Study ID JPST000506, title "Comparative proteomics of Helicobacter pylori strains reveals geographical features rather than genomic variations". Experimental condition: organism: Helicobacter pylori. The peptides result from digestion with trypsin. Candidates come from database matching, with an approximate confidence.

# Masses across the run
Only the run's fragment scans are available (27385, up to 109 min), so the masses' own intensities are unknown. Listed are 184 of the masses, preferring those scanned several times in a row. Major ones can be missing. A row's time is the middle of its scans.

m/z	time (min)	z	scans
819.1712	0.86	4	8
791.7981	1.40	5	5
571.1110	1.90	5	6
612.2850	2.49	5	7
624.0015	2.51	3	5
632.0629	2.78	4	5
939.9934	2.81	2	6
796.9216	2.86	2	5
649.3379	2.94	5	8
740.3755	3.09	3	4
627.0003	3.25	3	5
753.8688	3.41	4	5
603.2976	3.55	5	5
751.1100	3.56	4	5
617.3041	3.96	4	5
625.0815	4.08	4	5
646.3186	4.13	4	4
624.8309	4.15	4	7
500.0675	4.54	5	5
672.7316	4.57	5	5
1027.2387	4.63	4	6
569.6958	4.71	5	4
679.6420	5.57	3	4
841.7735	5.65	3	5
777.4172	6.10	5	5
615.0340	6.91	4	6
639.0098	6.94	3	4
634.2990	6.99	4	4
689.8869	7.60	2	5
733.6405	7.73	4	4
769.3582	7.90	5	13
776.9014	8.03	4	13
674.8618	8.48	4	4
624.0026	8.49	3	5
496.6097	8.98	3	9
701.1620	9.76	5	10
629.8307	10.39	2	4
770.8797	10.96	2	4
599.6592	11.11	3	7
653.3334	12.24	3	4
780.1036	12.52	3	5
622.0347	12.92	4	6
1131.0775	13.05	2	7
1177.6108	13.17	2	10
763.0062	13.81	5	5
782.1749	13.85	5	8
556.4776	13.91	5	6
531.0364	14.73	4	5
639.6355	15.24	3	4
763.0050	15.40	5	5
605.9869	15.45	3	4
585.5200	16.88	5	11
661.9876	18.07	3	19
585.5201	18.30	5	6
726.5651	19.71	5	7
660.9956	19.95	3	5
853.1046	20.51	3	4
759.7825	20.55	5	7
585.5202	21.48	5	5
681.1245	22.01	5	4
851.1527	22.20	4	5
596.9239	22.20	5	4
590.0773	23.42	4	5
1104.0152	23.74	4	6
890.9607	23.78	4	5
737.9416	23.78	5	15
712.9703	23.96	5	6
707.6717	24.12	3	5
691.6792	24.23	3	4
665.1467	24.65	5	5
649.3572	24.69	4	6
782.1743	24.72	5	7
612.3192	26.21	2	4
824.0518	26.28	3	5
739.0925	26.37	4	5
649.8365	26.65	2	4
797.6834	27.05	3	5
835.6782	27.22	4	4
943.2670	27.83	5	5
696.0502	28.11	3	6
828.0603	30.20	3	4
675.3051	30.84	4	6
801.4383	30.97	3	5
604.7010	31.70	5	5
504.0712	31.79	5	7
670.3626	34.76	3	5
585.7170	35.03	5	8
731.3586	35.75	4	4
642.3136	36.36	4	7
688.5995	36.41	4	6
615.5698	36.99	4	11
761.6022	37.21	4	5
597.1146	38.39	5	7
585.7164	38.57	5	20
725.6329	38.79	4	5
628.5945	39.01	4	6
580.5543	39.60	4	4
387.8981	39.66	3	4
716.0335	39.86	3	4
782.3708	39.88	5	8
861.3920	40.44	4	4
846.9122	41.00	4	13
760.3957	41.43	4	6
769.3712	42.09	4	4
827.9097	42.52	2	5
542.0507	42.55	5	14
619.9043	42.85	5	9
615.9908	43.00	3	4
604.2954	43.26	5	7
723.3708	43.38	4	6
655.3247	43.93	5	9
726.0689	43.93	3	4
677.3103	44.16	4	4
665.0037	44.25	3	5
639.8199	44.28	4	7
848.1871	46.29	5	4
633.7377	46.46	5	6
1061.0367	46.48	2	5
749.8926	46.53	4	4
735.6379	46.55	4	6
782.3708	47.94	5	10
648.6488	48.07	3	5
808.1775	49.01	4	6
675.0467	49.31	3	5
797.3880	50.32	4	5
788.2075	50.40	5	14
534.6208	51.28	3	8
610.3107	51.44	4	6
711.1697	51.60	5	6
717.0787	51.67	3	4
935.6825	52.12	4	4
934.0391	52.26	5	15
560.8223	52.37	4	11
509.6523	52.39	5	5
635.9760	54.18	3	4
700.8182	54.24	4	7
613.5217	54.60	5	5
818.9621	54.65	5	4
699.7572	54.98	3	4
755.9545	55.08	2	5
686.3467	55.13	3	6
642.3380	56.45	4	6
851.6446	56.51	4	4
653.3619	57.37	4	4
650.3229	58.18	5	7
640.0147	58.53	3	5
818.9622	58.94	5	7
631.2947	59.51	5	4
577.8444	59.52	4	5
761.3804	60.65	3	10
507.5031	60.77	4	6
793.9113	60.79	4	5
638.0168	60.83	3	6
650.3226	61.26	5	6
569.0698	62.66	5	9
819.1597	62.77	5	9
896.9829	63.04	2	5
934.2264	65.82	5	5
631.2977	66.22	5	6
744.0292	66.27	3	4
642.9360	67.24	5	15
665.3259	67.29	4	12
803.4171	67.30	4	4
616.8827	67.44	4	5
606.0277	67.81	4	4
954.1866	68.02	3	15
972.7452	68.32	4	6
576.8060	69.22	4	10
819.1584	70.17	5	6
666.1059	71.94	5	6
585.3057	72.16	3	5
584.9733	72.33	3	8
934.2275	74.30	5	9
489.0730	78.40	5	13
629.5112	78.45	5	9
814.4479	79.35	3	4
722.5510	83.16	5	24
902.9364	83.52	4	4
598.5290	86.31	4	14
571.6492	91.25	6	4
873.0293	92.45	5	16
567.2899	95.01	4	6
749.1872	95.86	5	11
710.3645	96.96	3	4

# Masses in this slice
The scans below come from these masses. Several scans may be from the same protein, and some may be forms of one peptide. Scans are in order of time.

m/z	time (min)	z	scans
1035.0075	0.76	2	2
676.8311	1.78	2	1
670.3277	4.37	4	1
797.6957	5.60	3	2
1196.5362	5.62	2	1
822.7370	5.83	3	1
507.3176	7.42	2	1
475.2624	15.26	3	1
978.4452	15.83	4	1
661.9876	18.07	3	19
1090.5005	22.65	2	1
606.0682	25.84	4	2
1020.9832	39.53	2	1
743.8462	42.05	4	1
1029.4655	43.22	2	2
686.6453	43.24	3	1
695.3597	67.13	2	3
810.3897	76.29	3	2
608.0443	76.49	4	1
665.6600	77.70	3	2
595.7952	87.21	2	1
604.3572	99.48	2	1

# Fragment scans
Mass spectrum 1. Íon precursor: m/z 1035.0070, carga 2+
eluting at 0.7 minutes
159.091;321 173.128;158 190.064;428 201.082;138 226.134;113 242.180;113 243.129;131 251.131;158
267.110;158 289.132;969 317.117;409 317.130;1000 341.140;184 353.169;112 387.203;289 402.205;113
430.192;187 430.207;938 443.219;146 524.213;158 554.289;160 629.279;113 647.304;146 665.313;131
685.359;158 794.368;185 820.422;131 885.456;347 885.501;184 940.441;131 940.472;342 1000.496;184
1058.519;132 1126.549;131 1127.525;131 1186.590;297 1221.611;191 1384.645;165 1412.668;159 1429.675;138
Peak identities: a1 at 190.06 | a2 at 289.13 | int(PNE) at 341.14 | a3 at 402.21 | b3 at 430.21 | y5 at 685.36 | y14^2+ at 820.42 | y8 at 1000.50 | y10 at 1186.59 | b12 at 1384.65 | y12-NH3 at 1412.67 | y12 at 1429.68
Ranking:
1. [+57.0215]-C[+57.0215]VLLPNESVDSLSFLYR (confidence 0.35)
Protein: NADH-quinone oxidoreductase (HPKE_14230, A0A7G1HP99), if the peptide is right

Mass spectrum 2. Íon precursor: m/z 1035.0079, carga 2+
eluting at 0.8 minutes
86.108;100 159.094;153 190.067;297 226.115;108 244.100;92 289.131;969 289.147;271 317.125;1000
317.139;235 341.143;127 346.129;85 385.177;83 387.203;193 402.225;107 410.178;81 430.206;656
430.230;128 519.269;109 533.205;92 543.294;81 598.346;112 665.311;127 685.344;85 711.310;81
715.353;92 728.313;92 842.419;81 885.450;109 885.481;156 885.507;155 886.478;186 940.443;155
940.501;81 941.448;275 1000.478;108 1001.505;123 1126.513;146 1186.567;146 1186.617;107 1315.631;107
Peak identities: a1 at 190.07 | a2 at 289.13 | b2 at 317.13 | int(PNE) at 341.14 | a3 at 402.23 | b3 at 430.21 | b4 at 543.29 | y4 at 598.35 | y12^2+ at 715.35 | y7 at 885.48 | y10 at 1186.62 | y11 at 1315.63
Ranking:
1. [+57.0215]-C[+57.0215]VLLPNESVDSLSFLYR (confidence 0.75)
Protein: NADH-quinone oxidoreductase (HPKE_14230, A0A7G1HP99), if the peptide is right

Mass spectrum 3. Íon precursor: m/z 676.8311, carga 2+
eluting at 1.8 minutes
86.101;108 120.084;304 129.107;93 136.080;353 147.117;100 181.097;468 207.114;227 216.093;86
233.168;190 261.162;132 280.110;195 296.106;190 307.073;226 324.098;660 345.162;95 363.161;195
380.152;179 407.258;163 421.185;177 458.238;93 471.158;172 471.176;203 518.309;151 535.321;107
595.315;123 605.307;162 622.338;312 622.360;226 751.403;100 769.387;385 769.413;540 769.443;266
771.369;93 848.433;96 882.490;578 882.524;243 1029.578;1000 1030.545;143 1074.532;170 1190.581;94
Peak identities: a2 at 296.11 | b2 at 324.10 | y3 at 407.26 | b3 at 471.18 | y4 at 535.32 | y9^2+ at 595.32 | y5 at 622.36 | y6-H2O at 751.40 | y6 at 769.41 | y7 at 882.52 | y8 at 1029.58
Ranking:
1. YC[+57.0215]FLFSQFLK (confidence 0.99)
Protein: lipopolysaccharide heptosyltransferase II (B0X41_06415, A0AB36KF14)

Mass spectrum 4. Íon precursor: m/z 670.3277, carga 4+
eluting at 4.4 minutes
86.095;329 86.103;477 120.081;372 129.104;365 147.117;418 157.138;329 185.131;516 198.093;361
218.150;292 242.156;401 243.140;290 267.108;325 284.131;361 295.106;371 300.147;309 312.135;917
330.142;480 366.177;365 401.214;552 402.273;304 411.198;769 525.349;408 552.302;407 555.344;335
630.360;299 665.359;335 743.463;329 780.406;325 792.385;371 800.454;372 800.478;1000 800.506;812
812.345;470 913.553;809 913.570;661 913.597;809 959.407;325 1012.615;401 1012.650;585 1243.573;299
Peak identities: L/I immonium at 86.10 | F immonium at 120.08 | b2 at 185.13 | b6 at 525.35 | y4 at 552.30 | y6 at 780.41 | y10 at 1243.57
Ranking:
1. LAALGVVDSEITHEFNSN[+0.9840]DLEYLK (confidence 0.35)
2. LAALGVVDSEITHEFN[+0.9840]SNDLEYLK (confidence 0.20)
The peaks do not settle the modification site.
Protein: a variant or close relative of Isoleucine--tRNA ligase (ileS, P56456), if the peptide is right

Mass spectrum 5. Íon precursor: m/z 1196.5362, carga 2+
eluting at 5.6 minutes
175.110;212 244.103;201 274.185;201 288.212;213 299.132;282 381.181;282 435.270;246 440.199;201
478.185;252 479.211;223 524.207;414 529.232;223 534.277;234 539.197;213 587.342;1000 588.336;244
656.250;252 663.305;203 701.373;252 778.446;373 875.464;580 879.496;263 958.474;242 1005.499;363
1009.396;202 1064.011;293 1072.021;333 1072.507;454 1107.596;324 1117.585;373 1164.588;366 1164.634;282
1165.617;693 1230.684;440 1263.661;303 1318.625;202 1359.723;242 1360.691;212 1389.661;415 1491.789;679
Peak identities: y5 at 587.34 | y6 at 701.37 | y9 at 958.47 | y12 at 1318.63 | y13 at 1389.66
Ranking:
1. TFWTDGFFAC[+57.0215]SIGEANPETIK as its M+1 isotope (confidence 0.85)
Protein: Putative transposase OrfA (ATCC43526_ICEHptfs3_25, A0A060D0F0)

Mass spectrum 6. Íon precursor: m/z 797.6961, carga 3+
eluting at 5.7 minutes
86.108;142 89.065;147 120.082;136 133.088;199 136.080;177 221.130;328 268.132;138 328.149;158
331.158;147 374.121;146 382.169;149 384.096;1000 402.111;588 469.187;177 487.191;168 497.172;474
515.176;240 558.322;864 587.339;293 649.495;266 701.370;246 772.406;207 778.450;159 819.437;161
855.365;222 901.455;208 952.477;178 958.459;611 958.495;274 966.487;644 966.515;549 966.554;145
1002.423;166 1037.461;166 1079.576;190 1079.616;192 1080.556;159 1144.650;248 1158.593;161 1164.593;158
Peak identities: F immonium at 120.08 | a2 at 221.13 | int(PET) at 328.15 | y5 at 587.34 | y6 at 701.37 | y7 at 772.41 | b7 at 855.37 | y8 at 901.46 | y9 at 958.50 | b8 at 1002.42 | y11 at 1158.59
Ranking:
1. TFWTDGFFAC[+57.0215]SIGEANPETIK (confidence 0.90)
Protein: Putative transposase OrfA (ATCC43526_ICEHptfs3_25, A0A060D0F0)

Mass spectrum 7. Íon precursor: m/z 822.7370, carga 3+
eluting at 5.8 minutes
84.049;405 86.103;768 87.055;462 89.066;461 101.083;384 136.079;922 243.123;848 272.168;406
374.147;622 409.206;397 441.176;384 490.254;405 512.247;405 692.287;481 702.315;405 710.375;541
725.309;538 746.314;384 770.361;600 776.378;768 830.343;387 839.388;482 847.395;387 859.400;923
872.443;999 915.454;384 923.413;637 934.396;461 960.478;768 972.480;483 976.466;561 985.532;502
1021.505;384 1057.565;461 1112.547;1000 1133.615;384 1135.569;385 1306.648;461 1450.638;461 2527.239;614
Peak identities: a1 at 87.06 | b3 at 374.15 | y4 at 490.25 | y7-NH3 at 830.34 | y7 at 847.40 | y8 at 960.48 | y20^2+ at 1112.55 | y11-NH3 at 1306.65
Ranking:
1. NQMNASAIEIAHLLLNQDDDLK (confidence 0.60)
Protein: a variant or close relative of Tetratricopeptide repeat protein (F7218_03780, A0A7K1NZZ4), if the peptide is right

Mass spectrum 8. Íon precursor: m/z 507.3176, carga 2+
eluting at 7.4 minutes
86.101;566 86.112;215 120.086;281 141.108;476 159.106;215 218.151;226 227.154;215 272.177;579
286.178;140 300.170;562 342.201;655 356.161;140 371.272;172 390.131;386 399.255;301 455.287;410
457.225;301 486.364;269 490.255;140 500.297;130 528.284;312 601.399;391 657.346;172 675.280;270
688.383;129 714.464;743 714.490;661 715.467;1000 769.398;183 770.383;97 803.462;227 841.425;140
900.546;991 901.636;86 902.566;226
Peak identities: a2 at 272.18 | b2 at 300.17 | int(LDL) at 342.20 | int(LDLL) at 455.29 | y4 at 486.36 | b4 at 528.28 | y5 at 601.40 | y6 at 714.46 | y7 at 900.55
Ranking:
1. IWLDLLLK (confidence 0.98)
Protein: protein adenylyltransferase (C2R92_04810, A0A0B2DYL8)

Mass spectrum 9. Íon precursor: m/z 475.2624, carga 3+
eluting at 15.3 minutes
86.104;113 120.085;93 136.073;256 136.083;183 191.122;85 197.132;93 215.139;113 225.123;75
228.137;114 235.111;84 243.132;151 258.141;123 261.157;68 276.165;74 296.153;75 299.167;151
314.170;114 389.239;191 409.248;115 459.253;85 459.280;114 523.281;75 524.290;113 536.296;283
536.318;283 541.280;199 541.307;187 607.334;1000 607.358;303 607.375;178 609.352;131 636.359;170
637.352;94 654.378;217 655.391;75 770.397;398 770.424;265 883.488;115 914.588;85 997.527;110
Peak identities: Y immonium at 136.07 | a2 at 215.14 | b2-H2O at 225.12 | b2 at 243.13 | y2-H2O at 258.14 | int(FL) at 261.16 | b3-H2O at 296.15 | int(ALN) at 299.17 | b3 at 314.17 | y3 at 389.24 | b4-H2O at 409.25 | b5-H2O at 523.28 | y4 at 536.32 | b5 at 541.31 | y5 at 607.33 | b6-H2O at 636.36 | b6-NH3 at 637.35 | b6 at 654.38 | y6 at 770.40 | y7 at 883.49 | y8 at 997.53
Ranking:
1. ELALNLYAFLEK (confidence 0.99)
Protein: Tetratricopeptide repeat protein (F7218_03780, A0A7K1NZZ4)

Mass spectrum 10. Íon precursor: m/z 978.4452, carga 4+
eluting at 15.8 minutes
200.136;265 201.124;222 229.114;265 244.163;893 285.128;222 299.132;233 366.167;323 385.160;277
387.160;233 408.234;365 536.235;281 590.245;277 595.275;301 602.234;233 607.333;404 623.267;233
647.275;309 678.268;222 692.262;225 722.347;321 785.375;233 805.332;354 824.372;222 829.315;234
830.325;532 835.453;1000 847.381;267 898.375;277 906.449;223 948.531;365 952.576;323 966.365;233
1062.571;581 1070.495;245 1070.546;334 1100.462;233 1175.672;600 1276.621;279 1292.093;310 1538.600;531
Peak identities: y2 at 244.16 | int(PSN) at 299.13 | y5 at 607.33 | b6 at 692.26 | b15^2+ at 805.33 | b7 at 829.32 | y7 at 835.45 | y8 at 948.53 | b8 at 966.37 | y9 at 1062.57 | y10 at 1175.67 | b14 at 1538.60
Ranking:
1. MNDTTEHHGSNSLNAPSPSNSQSNDLLNLLDSLYPK (confidence 0.90)
Protein: Cag pathogenicity island protein (BB413_00275, A0A1V3A4Z1)

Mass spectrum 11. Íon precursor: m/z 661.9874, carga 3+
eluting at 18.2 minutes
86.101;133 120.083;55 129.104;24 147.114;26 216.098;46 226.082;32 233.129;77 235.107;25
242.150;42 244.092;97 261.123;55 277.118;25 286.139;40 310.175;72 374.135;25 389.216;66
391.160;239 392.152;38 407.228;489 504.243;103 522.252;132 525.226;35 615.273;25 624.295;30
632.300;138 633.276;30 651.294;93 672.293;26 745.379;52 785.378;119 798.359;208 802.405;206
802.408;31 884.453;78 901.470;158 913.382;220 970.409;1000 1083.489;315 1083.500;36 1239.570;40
Peak identities: F immonium at 120.08 | y1 at 147.11 | a2 at 216.10 | b2-H2O at 226.08 | int(PY-CO) at 233.13 | int(LQ) at 242.15 | b2 at 244.09 | int(PY) at 261.12 | int(EF) at 277.12 | int(LGD) at 286.14 | y2 at 310.18 | b3-NH3 at 374.14 | y3-H2O at 389.22 | b3 at 391.16 | y3 at 407.23 | b4 at 504.24 | y4 at 522.25 | b5-NH3 at 615.27 | b5 at 632.30 | y5-H2O at 633.28 | y5 at 651.29 | b6 at 745.38 | b7-NH3 at 785.38 | y6 at 798.36 | b7 at 802.41 | b8-NH3 at 884.45 | b8 at 901.47 | y7 at 913.38 | y8 at 970.41 | y9 at 1083.50 | y11 at 1239.57
Ranking:
1. NEFLQLGVLGDFEDPYK (confidence 0.99)
Protein: Isoleucine--tRNA ligase (ileS, P56456)

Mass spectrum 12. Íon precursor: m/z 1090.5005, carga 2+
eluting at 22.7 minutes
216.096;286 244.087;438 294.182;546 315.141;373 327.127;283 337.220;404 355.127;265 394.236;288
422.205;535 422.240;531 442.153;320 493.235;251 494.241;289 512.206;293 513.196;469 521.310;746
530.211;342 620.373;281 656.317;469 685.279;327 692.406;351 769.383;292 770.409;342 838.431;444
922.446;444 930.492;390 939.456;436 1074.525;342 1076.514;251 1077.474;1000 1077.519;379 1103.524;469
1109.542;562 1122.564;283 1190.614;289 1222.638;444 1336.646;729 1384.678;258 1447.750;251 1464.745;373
Peak identities: a2 at 216.10 | y2 at 294.18 | b3-H2O at 327.13 | b4-NH3 at 442.15 | b5-H2O at 512.21 | b5-NH3 at 513.20 | y4 at 521.31 | b5 at 530.21 | y9 at 1109.54 | y10 at 1222.64 | y11 at 1336.65
Ranking:
1. DQTNAWQNLC[+57.0215]EQ[+0.9840]GLNLFK (confidence 0.30)
2. DQTNAWQNLC[+57.0215]EQGLN[+0.9840]LFK (confidence 0.20)
The peaks do not settle the modification site.
Protein: Tetratricopeptide repeat protein (F7218_03780, A0A7K1NZZ4), if the peptide is right

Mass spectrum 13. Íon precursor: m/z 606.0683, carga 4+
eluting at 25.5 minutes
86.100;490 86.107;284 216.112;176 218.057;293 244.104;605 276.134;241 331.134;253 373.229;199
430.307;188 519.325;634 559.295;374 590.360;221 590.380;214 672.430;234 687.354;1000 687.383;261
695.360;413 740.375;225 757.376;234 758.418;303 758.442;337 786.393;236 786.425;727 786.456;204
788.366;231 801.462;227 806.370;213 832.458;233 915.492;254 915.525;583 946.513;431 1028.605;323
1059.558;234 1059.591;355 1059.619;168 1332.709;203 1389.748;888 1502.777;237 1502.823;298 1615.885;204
Peak identities: a2 at 216.11 | b2 at 244.10 | y4 at 519.33 | y5 at 590.36 | y12^2+ at 695.36 | b7-H2O at 788.37 | b7 at 806.37 | y7 at 832.46 | y8 at 946.51 | y9 at 1059.59 | y11 at 1332.71 | y12 at 1389.75 | y13 at 1502.82 | y14 at 1615.89
Ranking:
1. GWFQSSLLIGC[+57.0215]ILNNQAPFKK (confidence 0.50)
2. GWFQSSLLLGC[+57.0215]ILNNQAPFKK (confidence 0.50)
These differ only by I and L, which have the same mass.
Protein: a variant or close relative of Isoleucine--tRNA ligase (ileS, P56456)

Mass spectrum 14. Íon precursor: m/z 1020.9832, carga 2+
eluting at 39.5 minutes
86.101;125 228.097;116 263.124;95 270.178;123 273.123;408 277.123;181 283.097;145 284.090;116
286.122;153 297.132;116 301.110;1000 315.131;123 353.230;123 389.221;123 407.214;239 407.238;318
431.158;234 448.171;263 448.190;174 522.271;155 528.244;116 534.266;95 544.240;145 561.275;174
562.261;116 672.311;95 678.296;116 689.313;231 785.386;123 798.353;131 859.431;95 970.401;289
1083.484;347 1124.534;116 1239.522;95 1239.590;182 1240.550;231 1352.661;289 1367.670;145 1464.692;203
Against scan 11, the neutral mass is about 57.01 Da heavier. The peaks in common include that scan's y6, y8, y9 and y11. Moved by the same mass: that scan's b2 to 301.11, b5 to 689.31, b7 to 859.43.
Peak identities: int(LGV) at 270.18 | a2 at 273.12 | b2-H2O at 283.10 | b2-NH3 at 284.09 | b2 at 301.11 | b3-NH3 at 431.16 | b3 at 448.19 | b4-NH3 at 544.24 | b4 at 561.28 | b5-NH3 at 672.31 | b5 at 689.31 | b6-NH3 at 785.39 | y6 at 798.35 | b7 at 859.43 | y8 at 970.40 | y9 at 1083.48 | y11 at 1239.59 | y12 at 1352.66
Ranking:
1. [+57.0215]-NEFLQLGVLGDFEDPYK (confidence 0.60)
2. NE[+57.0215]FLQLGVLGDFEDPYK (confidence 0.15)
The peaks do not settle the modification site.
Protein: Isoleucine--tRNA ligase (ileS, P56456), if the peptide is right

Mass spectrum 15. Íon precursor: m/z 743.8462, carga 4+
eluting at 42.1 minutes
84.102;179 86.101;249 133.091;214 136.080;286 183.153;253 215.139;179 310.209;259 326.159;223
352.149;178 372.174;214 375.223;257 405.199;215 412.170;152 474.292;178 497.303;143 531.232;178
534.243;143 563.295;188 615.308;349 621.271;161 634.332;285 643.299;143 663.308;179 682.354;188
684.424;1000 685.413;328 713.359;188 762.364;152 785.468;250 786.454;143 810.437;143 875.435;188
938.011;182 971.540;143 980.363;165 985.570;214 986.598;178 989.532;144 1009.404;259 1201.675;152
Peak identities: int(PIV) at 310.21 | int(TSY) at 352.15 | y3 at 375.22 | y4 at 474.29 | y6 at 684.42 | y7 at 785.47 | y11 at 1201.68
Ranking:
1. EGSFYTPSFITSYMC[+57.0215]SESITPIVLDK (confidence 0.60)
Protein: site-specific DNA-methyltransferase (adenine-specific) (RGC53_01915, A0AAW8XEM9), if the peptide is right

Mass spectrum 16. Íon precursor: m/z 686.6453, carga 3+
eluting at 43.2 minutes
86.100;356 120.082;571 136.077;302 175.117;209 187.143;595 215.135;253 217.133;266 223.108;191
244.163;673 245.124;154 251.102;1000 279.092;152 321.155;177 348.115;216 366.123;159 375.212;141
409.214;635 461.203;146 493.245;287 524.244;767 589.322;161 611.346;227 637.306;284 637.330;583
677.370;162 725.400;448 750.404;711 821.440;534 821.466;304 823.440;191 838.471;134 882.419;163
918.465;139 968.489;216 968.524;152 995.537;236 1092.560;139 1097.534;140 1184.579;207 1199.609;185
Peak identities: F immonium at 120.08 | Y immonium at 136.08 | y1 at 175.12 | int(PF-CO) at 217.13 | int(PF) at 245.12 | a2 at 251.10 | b2 at 279.09 | y2-NH3 at 321.16 | b3-H2O at 348.12 | b3 at 366.12 | y3 at 409.21 | y4 at 524.24 | y5 at 637.33 | y6 at 750.40 | y7 at 821.44 | y8 at 968.52 | y9 at 1097.53 | y10 at 1184.58
Ranking:
1. DYSYTPFSEFALIDAYR (confidence 0.99)
Protein: Tetratricopeptide repeat protein (F7218_03780, A0A7K1NZZ4)

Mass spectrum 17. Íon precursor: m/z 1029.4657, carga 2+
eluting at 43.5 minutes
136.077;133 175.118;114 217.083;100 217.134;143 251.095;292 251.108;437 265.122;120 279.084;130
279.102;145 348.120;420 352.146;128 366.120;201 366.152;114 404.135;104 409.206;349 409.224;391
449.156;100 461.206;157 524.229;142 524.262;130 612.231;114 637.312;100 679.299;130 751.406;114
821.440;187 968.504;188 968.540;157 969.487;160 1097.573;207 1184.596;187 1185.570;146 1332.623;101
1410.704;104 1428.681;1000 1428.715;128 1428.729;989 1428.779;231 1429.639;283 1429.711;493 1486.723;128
The same neutral mass as scan 16, in a different charge state and at about the same time. The peaks in common include that scan's y1, y3, y7, y8 and y10.
Peak identities: Y immonium at 136.08 | y1 at 175.12 | b2 at 279.10 | b3-H2O at 348.12 | y3 at 409.22 | int(PFSE) at 461.21 | b5-H2O at 612.23 | y7 at 821.44 | y8 at 968.50 | y9 at 1097.57 | y10 at 1184.60 | y12-H2O at 1410.70 | y12 at 1428.72
Ranking:
1. DYSYTPFSEFALIDAYR (confidence 0.99)
Protein: Tetratricopeptide repeat protein (F7218_03780, A0A7K1NZZ4)

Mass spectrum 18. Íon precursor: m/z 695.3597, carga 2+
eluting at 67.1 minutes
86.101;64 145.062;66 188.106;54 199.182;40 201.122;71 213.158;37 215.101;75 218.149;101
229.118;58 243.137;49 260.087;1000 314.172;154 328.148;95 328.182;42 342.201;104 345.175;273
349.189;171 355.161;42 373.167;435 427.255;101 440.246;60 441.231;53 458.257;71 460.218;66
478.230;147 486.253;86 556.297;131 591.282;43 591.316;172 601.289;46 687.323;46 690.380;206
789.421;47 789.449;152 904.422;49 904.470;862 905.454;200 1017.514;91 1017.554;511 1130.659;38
Peak identities: b2 at 145.06 | y2-NH3 at 201.12 | int(VL) at 213.16 | int(DV) at 215.10 | y2 at 218.15 | int(DL) at 229.12 | b3 at 260.09 | int(DVV) at 314.17 | int(DLI) at 342.20 | a4 at 345.18 | y3 at 349.19 | b4-H2O at 355.16 | b4 at 373.17 | int(IDVV) at 427.26 | a5 at 458.26 | y4-H2O at 460.22 | y4 at 478.23 | b5 at 486.25 | y5 at 591.32 | b6 at 601.29 | y6 at 690.38 | y7 at 789.45 | y8 at 904.47 | y9 at 1017.55 | y10 at 1130.66
Ranking:
1. SGDLIDVVLEMAK (confidence 0.99)
Protein: Universal stress global response regulator UspA (B0X69_01165, A0A024C2J2)

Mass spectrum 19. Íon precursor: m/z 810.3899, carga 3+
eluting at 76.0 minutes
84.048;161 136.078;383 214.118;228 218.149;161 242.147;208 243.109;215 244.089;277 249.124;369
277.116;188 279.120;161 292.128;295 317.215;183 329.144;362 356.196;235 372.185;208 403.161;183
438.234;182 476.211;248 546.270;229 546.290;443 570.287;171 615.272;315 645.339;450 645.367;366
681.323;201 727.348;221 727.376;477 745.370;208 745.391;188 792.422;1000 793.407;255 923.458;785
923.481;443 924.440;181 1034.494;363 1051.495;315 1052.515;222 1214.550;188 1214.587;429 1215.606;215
Peak identities: Y immonium at 136.08 | int(VN) at 214.12 | y2 at 218.15 | int(LQ) at 242.15 | int(QN) at 243.11 | a2 at 249.12 | b2 at 277.12 | int(QY) at 292.13 | y3 at 317.22 | int(VND) at 329.14 | b3-H2O at 372.19 | int(FVND) at 476.21 | y5 at 546.29 | b5-NH3 at 615.27 | y6 at 645.37 | y12-H2O^2+ at 727.35 | b6-H2O at 727.38 | b6 at 745.39 | y7 at 792.42 | y8 at 923.46 | y9-NH3 at 1034.49 | y10 at 1214.59 | b10 at 1215.61
Ranking:
1. EFLQNLVNEQYQMFVNDVAK (confidence 0.90)
Protein: Endopeptidase IV (B0X69_07455, A0A4Y4WRM8)

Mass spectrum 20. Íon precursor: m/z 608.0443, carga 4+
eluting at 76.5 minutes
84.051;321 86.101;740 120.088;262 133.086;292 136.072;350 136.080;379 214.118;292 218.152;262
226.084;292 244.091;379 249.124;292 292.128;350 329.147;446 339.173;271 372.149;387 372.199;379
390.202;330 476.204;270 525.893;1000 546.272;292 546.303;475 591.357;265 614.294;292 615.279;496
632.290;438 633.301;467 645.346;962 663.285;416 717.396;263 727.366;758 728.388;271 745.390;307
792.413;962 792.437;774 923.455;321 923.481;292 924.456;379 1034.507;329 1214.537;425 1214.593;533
The same neutral mass as scan 19, at another charge and at about the same time. Recurring here: that scan's b6, y2, y7, y8 and y10.
Peak identities: y2 at 218.15 | a2 at 249.12 | int(VND) at 329.15 | int(NEQ) at 372.15 | b3 at 390.20 | b5-H2O at 614.29 | b5-NH3 at 615.28 | y6 at 645.35 | a6 at 717.40 | b6-H2O at 727.37 | b6 at 745.39 | y7 at 792.41 | y8 at 923.46 | y9-NH3 at 1034.51 | y10 at 1214.59
Ranking:
1. EFLQNLVNEQYQMFVNDVAK (confidence 0.90)
Protein: Endopeptidase IV (B0X69_07455, A0A4Y4WRM8)

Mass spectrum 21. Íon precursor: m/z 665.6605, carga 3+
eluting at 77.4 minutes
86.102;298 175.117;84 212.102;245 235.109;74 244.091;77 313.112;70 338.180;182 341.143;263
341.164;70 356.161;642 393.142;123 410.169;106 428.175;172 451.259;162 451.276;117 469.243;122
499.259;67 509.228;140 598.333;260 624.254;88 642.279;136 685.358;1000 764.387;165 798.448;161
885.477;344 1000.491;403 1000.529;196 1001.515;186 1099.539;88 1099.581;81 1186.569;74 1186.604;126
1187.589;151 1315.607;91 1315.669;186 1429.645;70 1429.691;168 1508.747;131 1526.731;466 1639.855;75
Peak identities: y1 at 175.12 | int(PN) at 212.10 | int(NE) at 244.09 | y2 at 338.18 | int(PNE) at 341.14 | b3 at 356.16 | int(PNES) at 428.18 | y3 at 451.26 | b4 at 469.24 | y4 at 598.33 | y5 at 685.36 | y6 at 798.45 | y7 at 885.48 | y8 at 1000.49 | y9 at 1099.58 | y10 at 1186.60 | y11 at 1315.67 | y12 at 1429.69 | y13-H2O at 1508.75 | y13 at 1526.73 | y14 at 1639.86
Ranking:
1. C[+39.9949]VLLPNESVDSLSFLYR (confidence 0.70)
Protein: NADH-quinone oxidoreductase (HPKE_14230, A0A7G1HP99), if the peptide is right

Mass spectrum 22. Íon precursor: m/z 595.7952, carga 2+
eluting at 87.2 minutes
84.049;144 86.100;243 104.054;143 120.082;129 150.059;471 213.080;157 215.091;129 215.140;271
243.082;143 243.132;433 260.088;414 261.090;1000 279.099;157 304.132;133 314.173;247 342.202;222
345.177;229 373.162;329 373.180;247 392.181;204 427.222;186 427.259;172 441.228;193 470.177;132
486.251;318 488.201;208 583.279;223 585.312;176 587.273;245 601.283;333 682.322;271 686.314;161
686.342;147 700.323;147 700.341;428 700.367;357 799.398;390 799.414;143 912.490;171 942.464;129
Compared with scan 18, this peptide measures about 199.13 Da lighter. Shared peaks include that scan's b3, b4, b5 and b6. Shifted by that mass: scan 18's y3 to 150.06 (y1 here), y4 to 279.10 (y2 here), y5 to 392.18 (y3 here).
Peak identities: M immonium at 104.05 | y1 at 150.06 | int(LE-CO) at 215.14 | int(LE) at 243.13 | b3 at 260.09 | y2-H2O at 261.09 | y2 at 279.10 | int(DLI) at 342.20 | a4 at 345.18 | b4 at 373.16 | y3 at 392.18 | b5 at 486.25 | b6-H2O at 583.28 | b6 at 601.28 | b7 at 700.34 | b8 at 799.41 | b9 at 912.49
Ranking:
1. SGDLIDVVLEM (confidence 0.99)
Protein: Universal stress global response regulator UspA (B0X69_01165, A0A024C2J2)

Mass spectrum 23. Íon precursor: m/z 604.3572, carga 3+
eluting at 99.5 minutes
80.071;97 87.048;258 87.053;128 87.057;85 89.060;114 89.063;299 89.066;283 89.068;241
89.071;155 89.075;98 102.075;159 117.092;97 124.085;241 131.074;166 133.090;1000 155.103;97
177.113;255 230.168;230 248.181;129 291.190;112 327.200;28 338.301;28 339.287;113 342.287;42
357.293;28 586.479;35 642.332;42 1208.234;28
Peak identities: y4^2+ at 230.17 | b3 at 327.20
Ranking:
1. VNINADKEEIIILAKK (confidence 0.35)
Protein: a variant or close relative of Leucine--tRNA ligase (leuS, P56457), if the peptide is right

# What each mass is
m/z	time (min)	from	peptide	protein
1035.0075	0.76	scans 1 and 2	[+57.0215]-C[+57.0215]VLLPNESVDSLSFLYR (uncertain)	NADH-quinone oxidoreductase (A0A7G1HP99), if the peptide is right
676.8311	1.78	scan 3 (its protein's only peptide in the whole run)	YC[+57.0215]FLFSQFLK	lipopolysaccharide heptosyltransferase II (A0AB36KF14) (rests on one peptide)
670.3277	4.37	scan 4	LAALGVVDSEITHEFNSN[+0.9840]DLEYLK (only a guess)	a variant or close relative of ileS, if the peptide is right
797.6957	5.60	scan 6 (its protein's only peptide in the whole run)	TFWTDGFFAC[+57.0215]SIGEANPETIK	Putative transposase OrfA (A0A060D0F0) (rests on one peptide)
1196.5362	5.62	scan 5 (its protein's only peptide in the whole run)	TFWTDGFFAC[+57.0215]SIGEANPETIK as its M+1 isotope	Putative transposase OrfA (A0A060D0F0) (rests on one peptide)
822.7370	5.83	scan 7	NQMNASAIEIAHLLLNQDDDLK (uncertain)	a variant or close relative of Tetratricopeptide repeat protein (A0A7K1NZZ4), if the peptide is right
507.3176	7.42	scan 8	IWLDLLLK	protein adenylyltransferase (A0A0B2DYL8)
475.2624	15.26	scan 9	ELALNLYAFLEK	Tetratricopeptide repeat protein (A0A7K1NZZ4)
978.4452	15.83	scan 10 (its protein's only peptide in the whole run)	MNDTTEHHGSNSLNAPSPSNSQSNDLLNLLDSLYPK	Cag pathogenicity island protein (A0A1V3A4Z1) (rests on one peptide)
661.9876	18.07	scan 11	NEFLQLGVLGDFEDPYK	ileS
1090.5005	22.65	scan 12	DQTNAWQNLC[+57.0215]EQ[+0.9840]GLNLFK (only a guess)	Tetratricopeptide repeat protein (A0A7K1NZZ4), if the peptide is right
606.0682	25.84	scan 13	GWFQSSLLIGC[+57.0215]ILNNQAPFKK (I or L uncertain)	a variant or close relative of ileS
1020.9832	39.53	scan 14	[+57.0215]-NEFLQLGVLGDFEDPYK (uncertain)	ileS, if the peptide is right
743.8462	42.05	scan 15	EGSFYTPSFITSYMC[+57.0215]SESITPIVLDK (uncertain)	site-specific DNA-methyltransferase (adenine-specific) (A0AAW8XEM9), if the peptide is right
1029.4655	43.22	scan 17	DYSYTPFSEFALIDAYR	Tetratricopeptide repeat protein (A0A7K1NZZ4)
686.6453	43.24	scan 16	DYSYTPFSEFALIDAYR	Tetratricopeptide repeat protein (A0A7K1NZZ4)
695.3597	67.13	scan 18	SGDLIDVVLEMAK	Universal stress global response regulator UspA (A0A024C2J2)
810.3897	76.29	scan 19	EFLQNLVNEQYQMFVNDVAK	Endopeptidase IV (A0A4Y4WRM8)
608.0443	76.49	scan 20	EFLQNLVNEQYQMFVNDVAK	Endopeptidase IV (A0A4Y4WRM8)
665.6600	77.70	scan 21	C[+39.9949]VLLPNESVDSLSFLYR (uncertain)	NADH-quinone oxidoreductase (A0A7G1HP99), if the peptide is right
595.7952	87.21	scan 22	SGDLIDVVLEM	Universal stress global response regulator UspA (A0A024C2J2)
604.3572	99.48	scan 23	VNINADKEEIIILAKK (only a guess)	a variant or close relative of leuS, if the peptide is right

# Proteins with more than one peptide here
- Scans 9, 16 and 17: 2 peptides of Tetratricopeptide repeat protein (F7218_03780, A0A7K1NZZ4). These scans cover residues 655-666 and 707-723 of its 803 residues. Scans 7 and 12 may belong here too.
- Scans 11 and 13: 2 peptides of Isoleucine--tRNA ligase (ileS, P56456) or of its close relatives. Scans 4 and 14 may belong here too.
- Scans 18 and 22: 2 peptides of Universal stress global response regulator UspA (B0X69_01165, A0A024C2J2). These scans cover residues 87-99 of its 137 residues.